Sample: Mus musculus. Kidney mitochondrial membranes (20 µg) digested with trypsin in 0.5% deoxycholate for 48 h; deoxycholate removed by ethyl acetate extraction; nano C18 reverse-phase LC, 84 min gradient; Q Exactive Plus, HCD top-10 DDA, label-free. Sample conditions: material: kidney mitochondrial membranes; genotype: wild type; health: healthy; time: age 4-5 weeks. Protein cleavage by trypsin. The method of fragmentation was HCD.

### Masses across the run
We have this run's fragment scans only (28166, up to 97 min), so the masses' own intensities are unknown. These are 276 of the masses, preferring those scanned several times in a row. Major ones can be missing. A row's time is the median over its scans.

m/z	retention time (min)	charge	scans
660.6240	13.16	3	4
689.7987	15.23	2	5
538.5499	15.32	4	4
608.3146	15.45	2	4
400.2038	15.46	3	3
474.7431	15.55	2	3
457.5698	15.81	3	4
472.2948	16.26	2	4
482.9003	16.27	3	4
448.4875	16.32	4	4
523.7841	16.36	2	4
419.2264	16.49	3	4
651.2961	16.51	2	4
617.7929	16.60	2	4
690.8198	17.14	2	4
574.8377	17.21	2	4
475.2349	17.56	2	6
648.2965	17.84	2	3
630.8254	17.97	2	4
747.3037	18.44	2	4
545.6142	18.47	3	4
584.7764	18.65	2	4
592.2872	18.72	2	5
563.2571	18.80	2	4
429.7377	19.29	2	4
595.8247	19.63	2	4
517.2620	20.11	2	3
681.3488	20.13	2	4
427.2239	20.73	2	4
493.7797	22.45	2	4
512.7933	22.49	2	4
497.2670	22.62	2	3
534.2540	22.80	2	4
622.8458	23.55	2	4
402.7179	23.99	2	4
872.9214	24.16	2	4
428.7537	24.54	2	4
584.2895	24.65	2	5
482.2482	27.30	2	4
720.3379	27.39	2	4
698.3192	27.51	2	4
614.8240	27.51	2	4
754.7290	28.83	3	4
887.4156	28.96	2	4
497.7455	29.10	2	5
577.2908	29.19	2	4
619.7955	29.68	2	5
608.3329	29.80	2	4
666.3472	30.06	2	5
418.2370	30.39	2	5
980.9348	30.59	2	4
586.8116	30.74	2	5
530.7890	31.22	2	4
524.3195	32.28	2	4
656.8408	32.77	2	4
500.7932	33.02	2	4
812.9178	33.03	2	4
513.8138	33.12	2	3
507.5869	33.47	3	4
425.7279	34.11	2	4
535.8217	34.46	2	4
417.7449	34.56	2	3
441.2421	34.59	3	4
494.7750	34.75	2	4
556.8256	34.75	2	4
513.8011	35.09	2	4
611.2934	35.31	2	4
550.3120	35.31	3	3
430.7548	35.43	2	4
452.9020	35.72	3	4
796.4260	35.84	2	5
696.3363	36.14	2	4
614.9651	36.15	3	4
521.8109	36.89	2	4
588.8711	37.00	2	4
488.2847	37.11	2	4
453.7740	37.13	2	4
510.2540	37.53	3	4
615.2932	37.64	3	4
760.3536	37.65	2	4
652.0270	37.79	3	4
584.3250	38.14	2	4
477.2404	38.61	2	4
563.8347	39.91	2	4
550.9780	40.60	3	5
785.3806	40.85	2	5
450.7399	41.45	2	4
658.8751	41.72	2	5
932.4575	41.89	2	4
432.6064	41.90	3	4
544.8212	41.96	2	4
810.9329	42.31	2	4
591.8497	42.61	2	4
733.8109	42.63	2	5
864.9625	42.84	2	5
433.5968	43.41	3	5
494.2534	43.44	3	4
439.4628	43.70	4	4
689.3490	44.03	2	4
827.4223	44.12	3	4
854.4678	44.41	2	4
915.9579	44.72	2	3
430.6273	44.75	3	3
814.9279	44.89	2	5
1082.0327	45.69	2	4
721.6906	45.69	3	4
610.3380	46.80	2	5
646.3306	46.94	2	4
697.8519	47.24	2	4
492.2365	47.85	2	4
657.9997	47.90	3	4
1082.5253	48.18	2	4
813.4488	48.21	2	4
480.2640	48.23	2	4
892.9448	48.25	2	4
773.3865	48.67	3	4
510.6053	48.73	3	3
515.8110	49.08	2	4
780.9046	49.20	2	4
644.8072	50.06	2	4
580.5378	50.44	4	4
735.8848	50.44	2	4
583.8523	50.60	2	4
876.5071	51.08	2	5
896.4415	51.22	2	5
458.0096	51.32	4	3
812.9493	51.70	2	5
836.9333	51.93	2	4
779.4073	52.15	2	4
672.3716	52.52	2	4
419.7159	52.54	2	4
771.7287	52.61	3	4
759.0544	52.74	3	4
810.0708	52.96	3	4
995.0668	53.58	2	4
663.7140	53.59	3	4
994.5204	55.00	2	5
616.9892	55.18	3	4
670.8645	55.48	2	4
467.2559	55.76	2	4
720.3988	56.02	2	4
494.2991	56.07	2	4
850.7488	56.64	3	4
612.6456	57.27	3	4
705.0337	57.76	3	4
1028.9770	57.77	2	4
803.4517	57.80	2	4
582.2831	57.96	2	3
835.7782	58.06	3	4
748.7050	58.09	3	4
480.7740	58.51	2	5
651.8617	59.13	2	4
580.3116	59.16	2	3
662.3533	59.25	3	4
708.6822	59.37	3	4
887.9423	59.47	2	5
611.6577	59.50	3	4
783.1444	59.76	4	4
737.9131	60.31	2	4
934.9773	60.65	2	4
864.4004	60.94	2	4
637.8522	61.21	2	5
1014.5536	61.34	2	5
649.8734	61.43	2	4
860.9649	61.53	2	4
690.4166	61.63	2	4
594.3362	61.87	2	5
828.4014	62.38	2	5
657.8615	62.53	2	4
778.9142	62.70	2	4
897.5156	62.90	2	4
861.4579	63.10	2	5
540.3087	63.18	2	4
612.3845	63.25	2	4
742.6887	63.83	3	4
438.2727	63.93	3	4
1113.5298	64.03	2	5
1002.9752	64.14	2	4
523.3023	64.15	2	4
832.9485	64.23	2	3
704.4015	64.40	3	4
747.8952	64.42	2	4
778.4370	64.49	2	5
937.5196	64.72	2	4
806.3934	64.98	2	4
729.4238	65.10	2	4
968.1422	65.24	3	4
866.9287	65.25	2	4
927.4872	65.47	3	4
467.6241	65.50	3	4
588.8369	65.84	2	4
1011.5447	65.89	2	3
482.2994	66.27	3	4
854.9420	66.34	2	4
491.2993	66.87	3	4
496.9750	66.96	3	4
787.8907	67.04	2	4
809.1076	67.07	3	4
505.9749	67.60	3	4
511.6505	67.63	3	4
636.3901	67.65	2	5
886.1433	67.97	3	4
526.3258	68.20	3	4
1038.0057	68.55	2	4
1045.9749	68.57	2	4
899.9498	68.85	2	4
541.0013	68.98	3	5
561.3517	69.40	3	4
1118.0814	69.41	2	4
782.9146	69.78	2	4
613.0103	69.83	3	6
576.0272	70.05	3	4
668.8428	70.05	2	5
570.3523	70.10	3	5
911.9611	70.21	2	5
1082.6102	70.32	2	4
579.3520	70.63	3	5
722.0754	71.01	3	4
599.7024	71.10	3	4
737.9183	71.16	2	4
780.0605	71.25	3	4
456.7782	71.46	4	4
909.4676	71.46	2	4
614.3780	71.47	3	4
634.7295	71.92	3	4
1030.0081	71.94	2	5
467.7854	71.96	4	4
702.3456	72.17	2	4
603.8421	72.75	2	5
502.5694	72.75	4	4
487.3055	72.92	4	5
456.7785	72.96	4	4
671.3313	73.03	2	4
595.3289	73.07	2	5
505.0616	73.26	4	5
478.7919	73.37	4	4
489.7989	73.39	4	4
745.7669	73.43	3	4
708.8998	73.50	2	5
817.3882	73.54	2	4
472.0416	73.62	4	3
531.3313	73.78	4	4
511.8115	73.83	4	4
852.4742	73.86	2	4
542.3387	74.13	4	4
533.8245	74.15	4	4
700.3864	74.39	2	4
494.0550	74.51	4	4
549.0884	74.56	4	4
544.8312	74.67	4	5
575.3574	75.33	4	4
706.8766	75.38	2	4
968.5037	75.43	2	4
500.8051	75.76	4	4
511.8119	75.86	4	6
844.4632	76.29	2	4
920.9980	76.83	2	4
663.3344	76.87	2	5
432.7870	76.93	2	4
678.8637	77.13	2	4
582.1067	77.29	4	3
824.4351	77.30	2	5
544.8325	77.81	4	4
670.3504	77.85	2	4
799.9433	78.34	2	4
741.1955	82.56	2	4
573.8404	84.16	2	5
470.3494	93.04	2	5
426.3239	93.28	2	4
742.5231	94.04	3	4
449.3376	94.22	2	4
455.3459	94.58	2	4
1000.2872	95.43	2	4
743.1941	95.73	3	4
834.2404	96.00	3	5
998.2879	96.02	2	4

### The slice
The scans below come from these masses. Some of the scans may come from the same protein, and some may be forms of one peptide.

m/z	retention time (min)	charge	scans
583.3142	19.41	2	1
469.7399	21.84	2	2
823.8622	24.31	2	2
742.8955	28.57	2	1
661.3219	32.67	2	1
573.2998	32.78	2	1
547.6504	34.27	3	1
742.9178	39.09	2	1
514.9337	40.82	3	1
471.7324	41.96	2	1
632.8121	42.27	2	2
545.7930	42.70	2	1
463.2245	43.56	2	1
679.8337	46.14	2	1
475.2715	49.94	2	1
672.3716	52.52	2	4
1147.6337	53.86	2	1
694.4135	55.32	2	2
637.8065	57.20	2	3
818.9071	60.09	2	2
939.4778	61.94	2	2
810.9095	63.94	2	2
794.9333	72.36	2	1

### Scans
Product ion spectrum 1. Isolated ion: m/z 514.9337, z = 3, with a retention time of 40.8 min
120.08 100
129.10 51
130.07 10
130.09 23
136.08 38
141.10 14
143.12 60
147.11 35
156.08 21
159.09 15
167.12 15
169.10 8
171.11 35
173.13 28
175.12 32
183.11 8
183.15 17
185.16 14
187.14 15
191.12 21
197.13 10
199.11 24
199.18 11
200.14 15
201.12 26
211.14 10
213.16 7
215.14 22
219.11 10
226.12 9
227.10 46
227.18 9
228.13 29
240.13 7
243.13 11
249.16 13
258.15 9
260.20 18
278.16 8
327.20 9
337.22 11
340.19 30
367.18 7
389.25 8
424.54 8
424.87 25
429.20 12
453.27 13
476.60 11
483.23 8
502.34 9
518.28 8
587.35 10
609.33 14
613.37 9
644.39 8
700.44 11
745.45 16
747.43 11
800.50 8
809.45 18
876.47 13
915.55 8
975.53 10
ID: unknown

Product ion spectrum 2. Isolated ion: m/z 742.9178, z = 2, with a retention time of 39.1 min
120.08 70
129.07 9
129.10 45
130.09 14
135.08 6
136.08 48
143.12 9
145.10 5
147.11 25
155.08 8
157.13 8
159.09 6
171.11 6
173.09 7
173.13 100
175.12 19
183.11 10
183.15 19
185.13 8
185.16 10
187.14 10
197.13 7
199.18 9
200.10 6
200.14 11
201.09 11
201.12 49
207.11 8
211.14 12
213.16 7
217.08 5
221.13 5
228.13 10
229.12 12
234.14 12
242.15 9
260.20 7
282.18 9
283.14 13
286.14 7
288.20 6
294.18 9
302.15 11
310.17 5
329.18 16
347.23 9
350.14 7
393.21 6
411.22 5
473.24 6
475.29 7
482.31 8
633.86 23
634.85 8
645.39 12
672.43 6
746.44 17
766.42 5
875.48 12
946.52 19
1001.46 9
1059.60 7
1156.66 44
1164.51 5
ID: TVQPLAETGLQLSK, probability 0.99
Peak annotations: 129.10 -> y1-H2O; 130.09 -> y1-NH3; 143.12 -> int(GL-CO); 147.11 -> y1; 157.13 -> int(LA-CO); 171.11 -> int(GL); 173.09 -> int(AE-CO); 173.13 -> a2; 183.11 -> b2-H2O; 183.15 -> int(PL-CO); 185.13 -> int(LA); 200.14 -> int(VQ-CO); 201.09 -> int(AE); 201.12 -> b2; 211.14 -> int(PL); 228.13 -> int(VQ); 234.14 -> y2; 242.15 -> int(LQ); 282.18 -> int(PLA); 329.18 -> b3; 347.23 -> y3; 411.22 -> int(PLAE); 475.29 -> y4; 633.86 -> y12-H2O++; 645.39 -> y6; 746.44 -> y7; 875.48 -> y8; 946.52 -> y9; 1059.60 -> y10; 1156.66 -> y11

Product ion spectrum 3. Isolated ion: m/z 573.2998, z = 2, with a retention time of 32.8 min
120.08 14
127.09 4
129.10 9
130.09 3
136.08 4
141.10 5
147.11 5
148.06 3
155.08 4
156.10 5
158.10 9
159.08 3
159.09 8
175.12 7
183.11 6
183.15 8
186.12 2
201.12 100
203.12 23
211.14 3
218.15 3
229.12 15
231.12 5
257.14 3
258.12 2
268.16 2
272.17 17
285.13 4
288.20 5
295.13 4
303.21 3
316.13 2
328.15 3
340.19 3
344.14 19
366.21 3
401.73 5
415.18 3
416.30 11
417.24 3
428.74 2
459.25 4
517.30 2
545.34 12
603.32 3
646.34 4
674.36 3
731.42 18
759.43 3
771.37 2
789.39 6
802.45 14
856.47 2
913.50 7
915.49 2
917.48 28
ID: DIDAWELRK, probability 0.99
Peak annotations: 129.10 -> y1-H2O; 130.09 -> y1-NH3; 147.11 -> y1; 159.09 -> immonium W; 201.12 -> a2; 229.12 -> b2; 258.12 -> int(AW); 303.21 -> y2; 316.13 -> int(WE); 344.14 -> b3; 366.21 -> y5++; 401.73 -> y6++; 415.18 -> b4; 416.30 -> y3; 459.25 -> y7++; 545.34 -> y4; 731.42 -> y5; 802.45 -> y6; 917.48 -> y7

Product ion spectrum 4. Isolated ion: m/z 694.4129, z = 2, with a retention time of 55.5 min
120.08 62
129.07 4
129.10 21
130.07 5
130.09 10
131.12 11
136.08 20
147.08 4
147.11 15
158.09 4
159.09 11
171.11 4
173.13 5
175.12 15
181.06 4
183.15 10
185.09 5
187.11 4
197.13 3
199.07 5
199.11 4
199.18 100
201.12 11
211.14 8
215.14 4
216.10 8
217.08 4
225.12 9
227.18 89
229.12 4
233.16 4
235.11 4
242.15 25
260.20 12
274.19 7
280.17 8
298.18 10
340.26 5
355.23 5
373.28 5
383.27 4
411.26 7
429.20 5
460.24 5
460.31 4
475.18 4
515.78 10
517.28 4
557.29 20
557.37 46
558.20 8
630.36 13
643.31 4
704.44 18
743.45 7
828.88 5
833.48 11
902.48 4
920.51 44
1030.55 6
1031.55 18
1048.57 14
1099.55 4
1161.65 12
ID: LLIQSEFPSLLK, probability 0.99
Peak annotations: 120.08 -> immonium F; 129.10 -> y1-H2O; 130.09 -> y1-NH3; 147.11 -> y1; 173.13 -> int(SL-CO); 185.09 -> int(PS); 199.07 -> int(SE-H2O); 199.18 -> a2; 201.12 -> int(SL); 216.10 -> int(QS); 217.08 -> int(SE); 227.18 -> b2; 242.15 -> int(IQ); 260.20 -> y2; 280.17 -> int(PSL-H2O); 298.18 -> int(PSL); 340.26 -> b3; 355.23 -> int(LIQ); 373.28 -> y3; 411.26 -> int(PSLL); 460.31 -> y4; 515.78 -> y9-H2O++; 557.37 -> y5; 704.44 -> y6; 833.48 -> y7; 920.51 -> y8; 1030.55 -> y9-H2O; 1031.55 -> y9-NH3; 1048.57 -> y9; 1161.65 -> y10

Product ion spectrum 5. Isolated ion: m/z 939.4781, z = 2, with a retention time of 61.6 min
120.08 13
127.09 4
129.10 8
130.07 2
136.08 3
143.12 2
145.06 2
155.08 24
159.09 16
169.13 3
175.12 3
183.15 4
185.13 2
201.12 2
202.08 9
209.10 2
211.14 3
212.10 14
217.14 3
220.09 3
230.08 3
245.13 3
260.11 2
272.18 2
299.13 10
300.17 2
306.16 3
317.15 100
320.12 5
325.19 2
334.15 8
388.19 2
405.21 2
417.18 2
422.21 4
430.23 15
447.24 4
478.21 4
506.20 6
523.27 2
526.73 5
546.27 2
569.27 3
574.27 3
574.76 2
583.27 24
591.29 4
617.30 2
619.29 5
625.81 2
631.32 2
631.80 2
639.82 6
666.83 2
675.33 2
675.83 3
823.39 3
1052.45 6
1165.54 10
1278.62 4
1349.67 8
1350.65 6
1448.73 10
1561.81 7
ID: HAGGVTGGWDNLLAVIPGGS, probability 0.99
Peak annotations: 127.09 -> int(PG-CO); 145.06 -> y2-H2O; 155.08 -> int(PG); 159.09 -> immonium W; 183.15 -> int(IP-CO); 185.13 -> int(LA); 201.12 -> int(VT); 202.08 -> y3-H2O; 209.10 -> b2; 211.14 -> int(IP); 212.10 -> int(PGG); 220.09 -> y3; 230.08 -> int(DN); 299.13 -> y4-H2O; 317.15 -> y4; 325.19 -> int(IPGG); 422.21 -> b5; 430.23 -> y5; 523.27 -> b6; 526.73 -> b11++; 574.27 -> b12-H2O++; 574.76 -> b12-NH3++; 583.27 -> b12++; 619.29 -> b8-H2O; 639.82 -> b13++; 666.83 -> b14-NH3++; 675.33 -> b14++; 823.39 -> b9; 1052.45 -> b11; 1165.54 -> b12; 1278.62 -> b13; 1349.67 -> b14; 1448.73 -> b15; 1561.81 -> b16

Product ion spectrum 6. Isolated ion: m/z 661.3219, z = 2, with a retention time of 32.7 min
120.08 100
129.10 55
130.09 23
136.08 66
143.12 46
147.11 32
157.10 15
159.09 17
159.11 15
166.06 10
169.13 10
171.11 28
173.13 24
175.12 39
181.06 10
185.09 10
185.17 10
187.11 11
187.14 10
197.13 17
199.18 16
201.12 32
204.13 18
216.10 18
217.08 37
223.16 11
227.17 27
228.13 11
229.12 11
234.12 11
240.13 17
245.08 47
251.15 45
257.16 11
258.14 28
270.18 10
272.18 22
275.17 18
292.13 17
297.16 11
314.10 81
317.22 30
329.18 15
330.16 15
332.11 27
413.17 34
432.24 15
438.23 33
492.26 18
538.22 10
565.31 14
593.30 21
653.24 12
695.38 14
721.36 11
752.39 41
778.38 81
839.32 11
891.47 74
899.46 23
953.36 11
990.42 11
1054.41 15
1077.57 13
ID: DESVLGQTGPYR, probability 0.99
Peak annotations: 136.08 -> immonium Y; 175.12 -> y1; 217.08 -> a2; 245.08 -> b2; 270.18 -> int(VLG); 314.10 -> b3-H2O; 332.11 -> b3; 413.17 -> b4-H2O; 492.26 -> y4; 593.30 -> y5; 721.36 -> y6; 778.38 -> y7; 891.47 -> y8; 1077.57 -> y10

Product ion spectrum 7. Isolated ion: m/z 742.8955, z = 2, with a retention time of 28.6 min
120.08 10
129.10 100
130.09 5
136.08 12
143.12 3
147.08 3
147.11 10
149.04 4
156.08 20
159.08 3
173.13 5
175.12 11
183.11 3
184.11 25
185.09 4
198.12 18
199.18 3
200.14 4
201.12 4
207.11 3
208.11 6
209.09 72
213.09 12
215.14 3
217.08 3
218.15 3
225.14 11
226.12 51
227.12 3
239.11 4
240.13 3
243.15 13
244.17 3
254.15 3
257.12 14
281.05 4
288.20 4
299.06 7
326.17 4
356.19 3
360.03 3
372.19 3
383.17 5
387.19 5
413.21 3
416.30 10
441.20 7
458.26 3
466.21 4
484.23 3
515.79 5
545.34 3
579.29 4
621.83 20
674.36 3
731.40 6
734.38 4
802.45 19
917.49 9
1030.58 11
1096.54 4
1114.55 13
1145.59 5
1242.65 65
Relative to scan 3, the neutral mass is about 339.19 Da heavier. The peaks in common include scan 3's y1, y3, y4, y6 and y7.
ID: NKPDIDAWELRK, probability 0.99
Peak annotations: 129.10 -> y1-H2O; 130.09 -> y1-NH3; 147.11 -> y1; 225.14 -> b2-H2O; 226.12 -> b2-NH3; 227.12 -> b2-NH3 13C; 243.15 -> b2; 326.17 -> int(PDI); 416.30 -> y3; 441.20 -> int(PDID); 515.79 -> y8++; 545.34 -> y4; 621.83 -> y10++; 734.38 -> parent-NH3++; 802.45 -> y6; 917.49 -> y7; 1030.58 -> y8; 1145.59 -> y9; 1242.65 -> y10

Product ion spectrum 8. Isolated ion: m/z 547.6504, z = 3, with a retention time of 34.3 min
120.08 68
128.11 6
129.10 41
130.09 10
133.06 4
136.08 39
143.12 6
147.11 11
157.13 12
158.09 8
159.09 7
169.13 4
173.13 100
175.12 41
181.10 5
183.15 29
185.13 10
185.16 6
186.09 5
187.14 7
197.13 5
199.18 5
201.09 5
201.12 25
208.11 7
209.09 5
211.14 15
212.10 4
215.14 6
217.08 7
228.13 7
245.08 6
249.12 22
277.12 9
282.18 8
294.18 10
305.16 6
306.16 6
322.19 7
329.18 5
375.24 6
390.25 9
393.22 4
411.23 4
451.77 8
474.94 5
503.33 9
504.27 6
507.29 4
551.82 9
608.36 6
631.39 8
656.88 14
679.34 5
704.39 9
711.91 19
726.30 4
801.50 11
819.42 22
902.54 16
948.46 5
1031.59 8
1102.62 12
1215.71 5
Relative to scan 2, this peptide measures about 156.11 Da heavier. The peaks in common include scan 2's b2 and b3. Moved by the same mass: that scan's y2 to 390.25 (y3 here), y3 to 503.33 (y4 here), y4 to 631.39 (y5 here), y6 to 801.50 (y7 here), y7 to 902.54 (y8 here).
ID: TVQPLAETGLQLSKR, probability 0.99
Peak annotations: 158.09 -> y1-NH3; 173.13 -> a2; 175.12 -> y1; 201.12 -> b2; 282.18 -> int(PLA); 329.18 -> b3; 390.25 -> y3; 411.23 -> int(PLAE); 451.77 -> y8++; 503.33 -> y4; 507.29 -> y9-H2O++; 551.82 -> y10++; 608.36 -> y11++; 631.39 -> y5; 656.88 -> y12++; 711.91 -> y13-H2O++; 801.50 -> y7; 902.54 -> y8; 1031.59 -> y9; 1102.62 -> y10; 1215.71 -> y11

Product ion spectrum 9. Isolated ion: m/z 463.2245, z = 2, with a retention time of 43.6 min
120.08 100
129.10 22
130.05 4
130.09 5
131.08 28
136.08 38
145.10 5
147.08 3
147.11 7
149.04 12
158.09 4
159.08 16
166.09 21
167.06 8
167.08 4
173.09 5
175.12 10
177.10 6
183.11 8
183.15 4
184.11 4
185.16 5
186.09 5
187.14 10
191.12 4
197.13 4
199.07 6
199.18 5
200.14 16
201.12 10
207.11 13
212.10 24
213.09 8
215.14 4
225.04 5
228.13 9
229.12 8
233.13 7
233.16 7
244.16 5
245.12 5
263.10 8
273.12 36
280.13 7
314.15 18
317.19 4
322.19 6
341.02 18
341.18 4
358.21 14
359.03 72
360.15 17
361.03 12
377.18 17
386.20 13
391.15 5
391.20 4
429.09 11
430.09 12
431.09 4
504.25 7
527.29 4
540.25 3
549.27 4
ID: SANIYPNF, probability 0.99
Peak annotations: 120.08 -> immonium F; 131.08 -> a2; 136.08 -> immonium Y; 158.09 -> int(AN-CO); 159.08 -> b2; 166.09 -> y1; 184.11 -> int(PN-CO); 186.09 -> int(AN); 200.14 -> int(NI-CO); 212.10 -> int(PN); 228.13 -> int(NI); 245.12 -> a3; 263.10 -> y2-NH3; 273.12 -> b3; 280.13 -> y2; 358.21 -> a4; 360.15 -> y3-NH3; 377.18 -> y3; 386.20 -> b4; 391.20 -> int(NIY); 540.25 -> y4; 549.27 -> b5

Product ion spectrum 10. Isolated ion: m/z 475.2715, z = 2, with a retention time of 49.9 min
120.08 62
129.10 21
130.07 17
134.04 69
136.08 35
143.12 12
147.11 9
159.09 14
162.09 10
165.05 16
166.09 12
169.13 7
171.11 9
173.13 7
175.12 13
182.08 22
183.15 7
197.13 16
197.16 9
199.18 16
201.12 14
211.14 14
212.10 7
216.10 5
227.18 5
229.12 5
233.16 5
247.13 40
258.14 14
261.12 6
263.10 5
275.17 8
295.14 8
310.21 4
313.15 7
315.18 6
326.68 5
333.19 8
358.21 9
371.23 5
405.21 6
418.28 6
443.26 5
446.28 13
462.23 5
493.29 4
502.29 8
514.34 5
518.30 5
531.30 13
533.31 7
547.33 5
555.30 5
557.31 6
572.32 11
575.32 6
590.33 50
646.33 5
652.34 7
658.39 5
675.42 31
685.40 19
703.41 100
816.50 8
ID: KGFLSGLLD, probability 0.99
Peak annotations: 120.08 -> immonium F; 134.04 -> y1; 143.12 -> int(GL-CO); 171.11 -> int(GL); 173.13 -> int(LS-CO); 199.18 -> int(LL-CO); 201.12 -> int(LS); 227.18 -> int(LL); 229.12 -> y2-H2O; 247.13 -> y2; 258.14 -> int(LSG); 315.18 -> b3-H2O; 333.19 -> b3; 371.23 -> int(LSGL); 405.21 -> int(GFLS); 418.28 -> a4; 446.28 -> b4; 533.31 -> b5; 572.32 -> b6-H2O; 590.33 -> b6; 675.42 -> a7; 685.40 -> b7-H2O; 703.41 -> b7; 816.50 -> b8

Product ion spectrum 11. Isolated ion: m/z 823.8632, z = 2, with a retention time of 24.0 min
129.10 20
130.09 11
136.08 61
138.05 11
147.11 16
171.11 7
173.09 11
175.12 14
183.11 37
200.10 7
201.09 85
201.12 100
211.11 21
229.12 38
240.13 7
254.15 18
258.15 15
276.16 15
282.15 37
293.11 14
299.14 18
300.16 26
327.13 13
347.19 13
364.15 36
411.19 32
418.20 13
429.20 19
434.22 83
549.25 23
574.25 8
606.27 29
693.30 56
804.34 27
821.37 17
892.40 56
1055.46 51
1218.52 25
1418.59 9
ID: EVAEYYAQSGN[Deamidated]SAEK, probability 0.99
Peak annotations: 129.10 -> y1-H2O; 130.09 -> y1-NH3; 136.08 -> immonium Y; 147.11 -> y1; 171.11 -> int(VA); 173.09 -> int(AE-CO); 200.10 -> int(AQ); 201.09 -> int(AE); 201.12 -> a2; 211.11 -> b2-H2O; 229.12 -> b2; 258.15 -> y2-H2O; 276.16 -> y2; 282.15 -> b3-H2O; 293.11 -> int(EY); 299.14 -> int(YY-CO); 300.16 -> b3; 327.13 -> int(YY); 347.19 -> y3; 364.15 -> int(AEY); 411.19 -> y8++; 429.20 -> b4; 434.22 -> y4; 549.25 -> y5; 574.25 -> b5-H2O; 606.27 -> y6; 693.30 -> y7; 804.34 -> y8-NH3; 821.37 -> y8; 892.40 -> y9; 1055.46 -> y10; 1218.52 -> y11; 1418.59 -> y13

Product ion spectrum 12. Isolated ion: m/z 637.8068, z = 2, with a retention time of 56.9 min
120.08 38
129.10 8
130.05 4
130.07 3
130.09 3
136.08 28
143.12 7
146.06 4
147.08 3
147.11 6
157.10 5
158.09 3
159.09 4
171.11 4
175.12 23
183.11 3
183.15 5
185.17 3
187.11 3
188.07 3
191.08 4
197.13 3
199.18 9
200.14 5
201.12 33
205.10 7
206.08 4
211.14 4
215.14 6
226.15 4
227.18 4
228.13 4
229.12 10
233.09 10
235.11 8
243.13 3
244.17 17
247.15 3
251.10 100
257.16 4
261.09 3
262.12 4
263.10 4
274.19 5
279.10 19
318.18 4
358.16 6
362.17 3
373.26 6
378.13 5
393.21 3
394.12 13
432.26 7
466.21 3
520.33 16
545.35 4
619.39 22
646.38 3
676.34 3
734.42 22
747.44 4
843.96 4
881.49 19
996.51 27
ID: DYDFDVFVVR, probability 0.99
Peak annotations: 120.08 -> immonium F; 136.08 -> immonium Y; 158.09 -> y1-NH3; 175.12 -> y1; 247.15 -> int(VF); 251.10 -> a2; 257.16 -> y2-NH3; 261.09 -> b2-H2O; 274.19 -> y2; 279.10 -> b2; 362.17 -> int(FDV); 373.26 -> y3; 378.13 -> int(DFD); 394.12 -> b3; 520.33 -> y4; 619.39 -> y5; 734.42 -> y6; 881.49 -> y7; 996.51 -> y8

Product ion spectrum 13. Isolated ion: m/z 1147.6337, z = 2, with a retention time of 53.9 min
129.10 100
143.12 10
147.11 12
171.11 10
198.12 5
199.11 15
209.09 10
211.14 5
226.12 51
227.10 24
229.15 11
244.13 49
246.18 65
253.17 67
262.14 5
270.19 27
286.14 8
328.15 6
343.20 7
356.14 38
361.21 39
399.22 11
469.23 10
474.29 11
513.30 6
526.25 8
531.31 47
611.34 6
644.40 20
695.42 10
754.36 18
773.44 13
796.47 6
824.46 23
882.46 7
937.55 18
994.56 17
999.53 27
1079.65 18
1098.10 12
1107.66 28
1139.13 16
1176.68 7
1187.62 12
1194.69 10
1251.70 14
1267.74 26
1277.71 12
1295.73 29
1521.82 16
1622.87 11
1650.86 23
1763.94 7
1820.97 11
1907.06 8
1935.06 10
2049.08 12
ID: LRPTLNELGISTPEELGLDKV, probability 0.99
Peak annotations: 143.12 -> int(LG-CO); 171.11 -> int(LG); 199.11 -> int(PT); 209.09 -> int(PE-H2O); 227.10 -> int(PE); 229.15 -> y2-NH3; 244.13 -> int(DK); 246.18 -> y2; 253.17 -> b2-NH3; 270.19 -> b2; 286.14 -> int(STP); 328.15 -> int(TPE); 343.20 -> y3-H2O; 356.14 -> int(PEE); 361.21 -> y3; 399.22 -> int(ISTP); 469.23 -> int(PEEL); 474.29 -> y4; 513.30 -> y5-H2O; 526.25 -> int(PEELG); 531.31 -> y5; 644.40 -> y6; 695.42 -> b6; 773.44 -> y7; 796.47 -> a7; 824.46 -> b7; 937.55 -> b8; 994.56 -> b9; 999.53 -> y9; 1107.66 -> b10; 1139.13 -> parent-NH3++; 1176.68 -> b11-H2O; 1187.62 -> y11; 1194.69 -> b11; 1267.74 -> a12; 1277.71 -> b12-H2O; 1295.73 -> b12; 1521.82 -> b14; 1622.87 -> a15; 1650.86 -> b15; 1763.94 -> b16; 1820.97 -> b17; 2049.08 -> b19

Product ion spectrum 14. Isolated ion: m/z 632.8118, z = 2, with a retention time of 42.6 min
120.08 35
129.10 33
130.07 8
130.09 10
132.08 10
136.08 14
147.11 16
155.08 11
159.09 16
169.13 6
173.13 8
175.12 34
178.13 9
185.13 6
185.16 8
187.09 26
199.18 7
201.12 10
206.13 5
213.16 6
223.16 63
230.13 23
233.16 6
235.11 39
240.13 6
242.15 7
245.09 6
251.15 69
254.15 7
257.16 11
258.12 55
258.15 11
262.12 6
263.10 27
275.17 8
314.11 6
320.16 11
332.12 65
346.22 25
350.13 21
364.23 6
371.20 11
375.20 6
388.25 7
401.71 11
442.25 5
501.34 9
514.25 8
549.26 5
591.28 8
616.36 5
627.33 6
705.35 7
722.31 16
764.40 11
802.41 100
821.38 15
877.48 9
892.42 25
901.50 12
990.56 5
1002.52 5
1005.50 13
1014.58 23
ID: DFSIPGVSSAER, probability 0.99
Peak annotations: 120.08 -> immonium F; 175.12 -> y1; 235.11 -> a2; 245.09 -> b2-H2O; 254.15 -> int(PGV); 263.10 -> b2; 332.12 -> b3-H2O; 350.13 -> b3; 375.20 -> y3; 401.71 -> y8++; 549.26 -> y5; 705.35 -> y7; 802.41 -> y8; 1002.52 -> y10
Another precursor seems to contribute: HLLGVEDLLQK (2+, m/z 632.87): 147.11 -> y1; 251.15 -> b2; 275.17 -> y2; 364.23 -> b3; 388.25 -> y3; 501.34 -> y4; 616.36 -> y5; 764.40 -> b7; 877.48 -> b8; 901.50 -> y8; 990.56 -> b9; 1014.58 -> y9

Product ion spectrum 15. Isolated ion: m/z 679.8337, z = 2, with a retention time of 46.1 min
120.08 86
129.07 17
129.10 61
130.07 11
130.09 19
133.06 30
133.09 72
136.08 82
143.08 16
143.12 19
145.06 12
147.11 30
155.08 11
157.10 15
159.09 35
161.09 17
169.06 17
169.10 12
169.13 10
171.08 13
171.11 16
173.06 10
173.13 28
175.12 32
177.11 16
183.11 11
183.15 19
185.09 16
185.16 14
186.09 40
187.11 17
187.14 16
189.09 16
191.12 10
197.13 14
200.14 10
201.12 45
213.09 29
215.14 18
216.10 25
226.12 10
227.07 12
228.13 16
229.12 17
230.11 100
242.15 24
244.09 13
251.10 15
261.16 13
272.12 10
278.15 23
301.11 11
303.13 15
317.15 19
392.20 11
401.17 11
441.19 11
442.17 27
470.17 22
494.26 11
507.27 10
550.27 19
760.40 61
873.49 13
ID: none found

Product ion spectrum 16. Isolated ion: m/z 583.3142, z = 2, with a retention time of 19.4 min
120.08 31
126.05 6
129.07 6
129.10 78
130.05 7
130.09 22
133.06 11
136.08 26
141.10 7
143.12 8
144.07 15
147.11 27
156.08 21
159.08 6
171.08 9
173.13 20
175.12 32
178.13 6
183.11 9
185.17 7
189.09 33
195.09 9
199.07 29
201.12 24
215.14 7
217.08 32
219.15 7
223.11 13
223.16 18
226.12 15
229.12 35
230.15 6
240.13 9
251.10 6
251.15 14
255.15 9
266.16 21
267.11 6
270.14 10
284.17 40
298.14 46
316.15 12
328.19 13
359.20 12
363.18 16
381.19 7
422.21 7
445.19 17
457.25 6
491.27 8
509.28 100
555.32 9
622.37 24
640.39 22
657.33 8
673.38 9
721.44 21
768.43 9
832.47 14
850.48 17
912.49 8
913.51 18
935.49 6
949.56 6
ID: DTVEVLPQHK, probability 0.99
Peak annotations: 129.10 -> y1-H2O; 130.09 -> y1-NH3; 147.11 -> y1; 173.13 -> int(TV-CO); 183.11 -> int(TV-H2O); 189.09 -> a2; 199.07 -> b2-H2O; 201.12 -> int(TV); 217.08 -> b2; 226.12 -> int(PQ); 229.12 -> int(VE); 266.16 -> y2-H2O; 284.17 -> y2; 298.14 -> b3-H2O; 316.15 -> b3; 328.19 -> int(VEV); 363.18 -> int(PQH); 445.19 -> b4; 491.27 -> y4-H2O; 509.28 -> y4; 622.37 -> y5; 721.44 -> y6; 832.47 -> y7-H2O; 850.48 -> y7; 949.56 -> y8

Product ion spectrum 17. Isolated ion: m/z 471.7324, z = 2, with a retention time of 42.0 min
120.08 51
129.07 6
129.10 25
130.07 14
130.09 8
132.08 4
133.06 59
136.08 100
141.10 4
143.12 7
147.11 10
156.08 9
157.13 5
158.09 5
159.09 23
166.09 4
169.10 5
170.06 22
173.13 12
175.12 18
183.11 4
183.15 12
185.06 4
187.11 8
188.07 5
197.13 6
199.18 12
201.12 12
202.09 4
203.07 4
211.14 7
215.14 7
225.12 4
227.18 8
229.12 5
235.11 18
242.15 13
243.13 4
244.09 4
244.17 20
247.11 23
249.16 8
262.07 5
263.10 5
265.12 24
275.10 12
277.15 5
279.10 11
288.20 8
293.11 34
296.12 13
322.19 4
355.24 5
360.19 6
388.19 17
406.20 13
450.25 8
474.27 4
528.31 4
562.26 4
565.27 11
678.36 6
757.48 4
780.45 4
ID: EYLLQYN, probability 0.85
Peak annotations: 133.06 -> y1; 136.08 -> immonium Y; 265.12 -> a2; 275.10 -> b2-H2O; 279.10 -> y2-NH3; 293.11 -> b2; 296.12 -> y2; 355.24 -> int(LLQ); 388.19 -> b3-H2O; 406.20 -> b3

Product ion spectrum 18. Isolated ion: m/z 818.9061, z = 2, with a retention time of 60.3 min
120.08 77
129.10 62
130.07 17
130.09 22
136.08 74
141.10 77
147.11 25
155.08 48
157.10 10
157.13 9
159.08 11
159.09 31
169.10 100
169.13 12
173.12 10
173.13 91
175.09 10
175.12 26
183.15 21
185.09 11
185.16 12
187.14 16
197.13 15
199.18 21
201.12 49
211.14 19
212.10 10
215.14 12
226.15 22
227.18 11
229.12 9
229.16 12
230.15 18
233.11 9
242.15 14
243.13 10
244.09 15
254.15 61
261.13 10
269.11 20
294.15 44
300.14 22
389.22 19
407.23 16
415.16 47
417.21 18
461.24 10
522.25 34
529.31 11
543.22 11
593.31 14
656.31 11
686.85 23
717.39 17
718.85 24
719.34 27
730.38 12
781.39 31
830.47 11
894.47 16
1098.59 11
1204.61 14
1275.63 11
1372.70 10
ID: SIPAMDQLSTWLM[Oxidation]K, probability 0.99
Peak annotations: 129.10 -> y1-H2O; 130.09 -> y1-NH3; 147.11 -> y1; 159.09 -> immonium W; 173.13 -> a2; 201.12 -> b2; 230.15 -> y2-CH4SO; 294.15 -> y2; 300.14 -> int(PAM); 389.22 -> y3-H2O; 407.23 -> y3; 415.16 -> int(PAMD); 529.31 -> y4-CH4SO; 543.22 -> int(PAMDQ); 593.31 -> y4; 656.31 -> int(PAMDQL); 686.85 -> y12-CH4SO++; 717.39 -> y6-CH4SO; 718.85 -> y12++; 719.34 -> y12++ 13C; 781.39 -> y6; 830.47 -> y7-CH4SO; 894.47 -> y7; 1275.63 -> y11-CH4SO; 1372.70 -> y12-CH4SO

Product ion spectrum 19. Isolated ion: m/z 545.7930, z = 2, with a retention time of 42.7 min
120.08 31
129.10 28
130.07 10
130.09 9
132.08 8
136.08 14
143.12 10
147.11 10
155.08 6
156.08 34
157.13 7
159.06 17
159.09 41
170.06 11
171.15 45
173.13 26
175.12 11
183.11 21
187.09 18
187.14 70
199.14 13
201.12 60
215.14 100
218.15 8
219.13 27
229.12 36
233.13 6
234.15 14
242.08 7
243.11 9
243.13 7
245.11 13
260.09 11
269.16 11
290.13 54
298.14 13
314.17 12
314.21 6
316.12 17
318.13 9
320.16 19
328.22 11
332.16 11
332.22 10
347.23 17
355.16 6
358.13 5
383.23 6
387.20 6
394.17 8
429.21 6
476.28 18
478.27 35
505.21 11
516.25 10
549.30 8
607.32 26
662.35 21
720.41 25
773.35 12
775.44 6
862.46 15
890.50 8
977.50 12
ID: IDSLWEISK, probability 0.99
Peak annotations: 129.10 -> y1-H2O; 130.09 -> y1-NH3; 147.11 -> y1; 159.09 -> immonium W; 201.12 -> a2; 229.12 -> b2; 234.15 -> y2; 298.14 -> b3-H2O; 347.23 -> y3; 387.20 -> int(SLW); 429.21 -> int(LWE); 476.28 -> y4; 516.25 -> int(SLWE); 662.35 -> y5; 775.44 -> y6; 862.46 -> y7; 977.50 -> y8

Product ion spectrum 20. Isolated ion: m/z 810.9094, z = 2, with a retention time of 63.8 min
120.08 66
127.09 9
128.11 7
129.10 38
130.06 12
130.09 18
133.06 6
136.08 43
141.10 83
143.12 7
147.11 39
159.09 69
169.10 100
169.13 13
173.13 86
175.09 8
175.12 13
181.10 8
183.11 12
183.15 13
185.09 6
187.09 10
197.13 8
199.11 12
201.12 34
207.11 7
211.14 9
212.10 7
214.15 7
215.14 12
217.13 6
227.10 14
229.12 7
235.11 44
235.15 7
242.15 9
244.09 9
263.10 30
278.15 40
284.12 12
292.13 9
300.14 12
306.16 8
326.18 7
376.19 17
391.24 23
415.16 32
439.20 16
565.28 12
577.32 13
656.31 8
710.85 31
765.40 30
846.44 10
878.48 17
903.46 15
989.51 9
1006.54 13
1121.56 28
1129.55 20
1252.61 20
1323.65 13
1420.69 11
Against scan 18, this peptide measures about 15.99 Da lighter. Recurring here: that scan's b2 and y1. Shifted by that mass: that scan's y2 to 278.15, y3 to 391.24, y4 to 577.32, y6 to 765.40, y7 to 878.48.
ID: SIPAMDQLSTWLMK, probability 0.99
Peak annotations: 129.10 -> y1-H2O; 130.09 -> y1-NH3; 147.11 -> y1; 159.09 -> immonium W; 173.13 -> a2; 183.11 -> b2-H2O; 201.12 -> b2; 278.15 -> y2; 300.14 -> int(PAM); 391.24 -> y3; 415.16 -> int(PAMD); 577.32 -> y4; 656.31 -> int(PAMDQL); 710.85 -> y12++; 765.40 -> y6; 878.48 -> y7; 989.51 -> y8-NH3; 1006.54 -> y8; 1121.56 -> y9; 1252.61 -> y10; 1323.65 -> y11; 1420.69 -> y12

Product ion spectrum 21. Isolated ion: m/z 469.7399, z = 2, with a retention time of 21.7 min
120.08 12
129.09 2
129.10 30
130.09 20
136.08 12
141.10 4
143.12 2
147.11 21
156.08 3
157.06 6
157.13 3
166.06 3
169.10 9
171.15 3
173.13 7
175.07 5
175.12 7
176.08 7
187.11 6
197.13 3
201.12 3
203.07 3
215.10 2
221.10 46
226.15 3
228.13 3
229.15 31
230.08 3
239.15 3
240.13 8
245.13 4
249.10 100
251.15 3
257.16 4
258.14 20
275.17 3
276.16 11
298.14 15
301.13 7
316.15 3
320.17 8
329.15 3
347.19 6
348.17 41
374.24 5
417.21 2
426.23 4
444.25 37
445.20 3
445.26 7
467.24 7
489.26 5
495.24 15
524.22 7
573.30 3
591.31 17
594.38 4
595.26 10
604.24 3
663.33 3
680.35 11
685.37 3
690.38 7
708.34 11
ID: [Gln->pyro-Glu]-QHVFPAEK, probability 0.99
Peak annotations: 120.08 -> immonium F; 129.10 -> y1-H2O; 130.09 -> y1-NH3; 141.10 -> int(PA-CO); 147.11 -> y1; 169.10 -> int(PA); 221.10 -> a2; 245.13 -> int(FP); 249.10 -> b2; 258.14 -> y2-H2O; 276.16 -> y2; 298.14 -> int(PAE); 320.17 -> a3; 347.19 -> y3; 348.17 -> b3; 426.23 -> y4-H2O; 444.25 -> y4; 467.24 -> a4; 495.24 -> b4; 573.30 -> y5-H2O; 591.31 -> y5; 663.33 -> b6; 690.38 -> y6

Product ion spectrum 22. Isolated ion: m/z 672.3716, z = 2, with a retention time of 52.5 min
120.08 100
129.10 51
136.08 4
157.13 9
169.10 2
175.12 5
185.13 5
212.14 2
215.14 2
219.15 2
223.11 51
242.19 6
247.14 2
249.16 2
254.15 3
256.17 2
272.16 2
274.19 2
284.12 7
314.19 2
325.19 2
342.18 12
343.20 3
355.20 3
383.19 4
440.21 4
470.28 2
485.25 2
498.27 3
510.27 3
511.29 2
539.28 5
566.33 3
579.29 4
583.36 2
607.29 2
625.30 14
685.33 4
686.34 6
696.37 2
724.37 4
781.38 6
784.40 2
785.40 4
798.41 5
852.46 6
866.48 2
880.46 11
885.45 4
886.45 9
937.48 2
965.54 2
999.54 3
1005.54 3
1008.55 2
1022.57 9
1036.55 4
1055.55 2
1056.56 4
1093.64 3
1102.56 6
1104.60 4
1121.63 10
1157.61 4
ID: LKPPFPADVGVFG, probability 0.99
Peak annotations: 120.08 -> immonium F; 169.10 -> int(PA); 219.15 -> int(VF-CO); 223.11 -> y2; 242.19 -> b2; 247.14 -> int(VF); 256.17 -> int(VGV); 284.12 -> int(PAD); 342.18 -> int(PPF); 383.19 -> int(PADV); 440.21 -> int(PADVG); 470.28 -> int(KPPF); 510.27 -> int(PPFPA); 539.28 -> int(PADVGV); 566.33 -> b5-NH3; 583.36 -> b5; 625.30 -> int(PPFPAD); 866.48 -> b8; 965.54 -> b9; 1005.54 -> b10-NH3; 1022.57 -> b10; 1093.64 -> a11; 1102.56 -> y11; 1104.60 -> b11-NH3; 1121.63 -> b11

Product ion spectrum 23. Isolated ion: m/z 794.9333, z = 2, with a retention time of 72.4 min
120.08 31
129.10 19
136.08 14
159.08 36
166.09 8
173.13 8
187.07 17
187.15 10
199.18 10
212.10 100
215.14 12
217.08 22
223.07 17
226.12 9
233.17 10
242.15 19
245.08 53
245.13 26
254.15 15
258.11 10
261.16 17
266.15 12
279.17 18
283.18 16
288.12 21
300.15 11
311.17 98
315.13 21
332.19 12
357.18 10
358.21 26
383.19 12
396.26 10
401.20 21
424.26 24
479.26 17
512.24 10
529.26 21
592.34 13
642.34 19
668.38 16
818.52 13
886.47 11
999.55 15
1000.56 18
ID: DELQDAVLLLFANK, probability 0.90
Peak annotations: 120.08 -> immonium F; 129.10 -> y1-H2O; 217.08 -> a2; 245.08 -> b2; 261.16 -> y2; 332.19 -> y3; 479.26 -> y4; 592.34 -> y5; 818.52 -> y7

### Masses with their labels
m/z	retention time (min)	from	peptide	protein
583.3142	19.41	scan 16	DTVEVLPQHK	Acad11
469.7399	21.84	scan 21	[Gln->pyro-Glu]-QHVFPAEK	Acad11
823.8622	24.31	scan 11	EVAEYYAQSGN[Deamidated]SAEK	Acad11
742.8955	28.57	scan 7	NKPDIDAWELRK	Cox5a
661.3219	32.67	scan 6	DESVLGQTGPYR	Timm44
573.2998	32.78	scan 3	DIDAWELRK	Cox5a
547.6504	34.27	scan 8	TVQPLAETGLQLSKR	Acad11
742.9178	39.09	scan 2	TVQPLAETGLQLSK	Acad11
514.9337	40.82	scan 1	unlabelled	-
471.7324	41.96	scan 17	EYLLQYN	Ndufb4
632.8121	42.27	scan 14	DFSIPGVSSAER	Acad11
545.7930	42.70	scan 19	IDSLWEISK	Ndufv1
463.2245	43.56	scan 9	SANIYPNF	Ndufb4
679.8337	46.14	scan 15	unlabelled	-
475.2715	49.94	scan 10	KGFLSGLLD	Timm44
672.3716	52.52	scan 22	LKPPFPADVGVFG	Ndufv1
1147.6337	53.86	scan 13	LRPTLNELGISTPEELGLDKV	Cox5a
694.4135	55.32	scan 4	LLIQSEFPSLLK	S100g
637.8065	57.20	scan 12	DYDFDVFVVR	Ndufv1
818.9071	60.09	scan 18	SIPAMDQLSTWLM[Oxidation]K	Acad11
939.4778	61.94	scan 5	HAGGVTGGWDNLLAVIPGGS	Ndufv1
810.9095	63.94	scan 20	SIPAMDQLSTWLMK	Acad11
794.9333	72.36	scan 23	DELQDAVLLLFANK	Arf4

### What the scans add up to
- Scans 2, 8, 11, 14, 16, 18, 20 and 21: 7 peptides of Acyl-CoA dehydrogenase family member 11 (Acad11, Q80XL6). These scans cover residues 8-17, 129-140, 192-205, 342-356 and 391-413 of its 779 residues.
- Scans 3, 7 and 13: 3 peptides of Cytochrome c oxidase subunit 5A, mitochondrial (Cox5a, P12787). These scans cover residues 57-68 and 126-146 of its 146 residues.
- Scans 5, 12, 19 and 22: 4 peptides of NADH dehydrogenase [ubiquinone] flavoprotein 1, mitochondrial (Ndufv1, Q91YT0). These scans cover residues 190-199, 225-237, 303-322 and 409-417 of its 464 residues.
- Scans 6 and 10: 2 peptides of Mitochondrial import inner membrane translocase subunit TIM44 (Timm44, O35857). These scans cover residues 57-65 and 191-202 of its 452 residues.
- Scans 9 and 17: 2 peptides of NADH dehydrogenase [ubiquinone] 1 beta subcomplex subunit 4 (Ndufb4, Q9CQC7). These scans cover residues 46-52 and 73-80 of its 129 residues.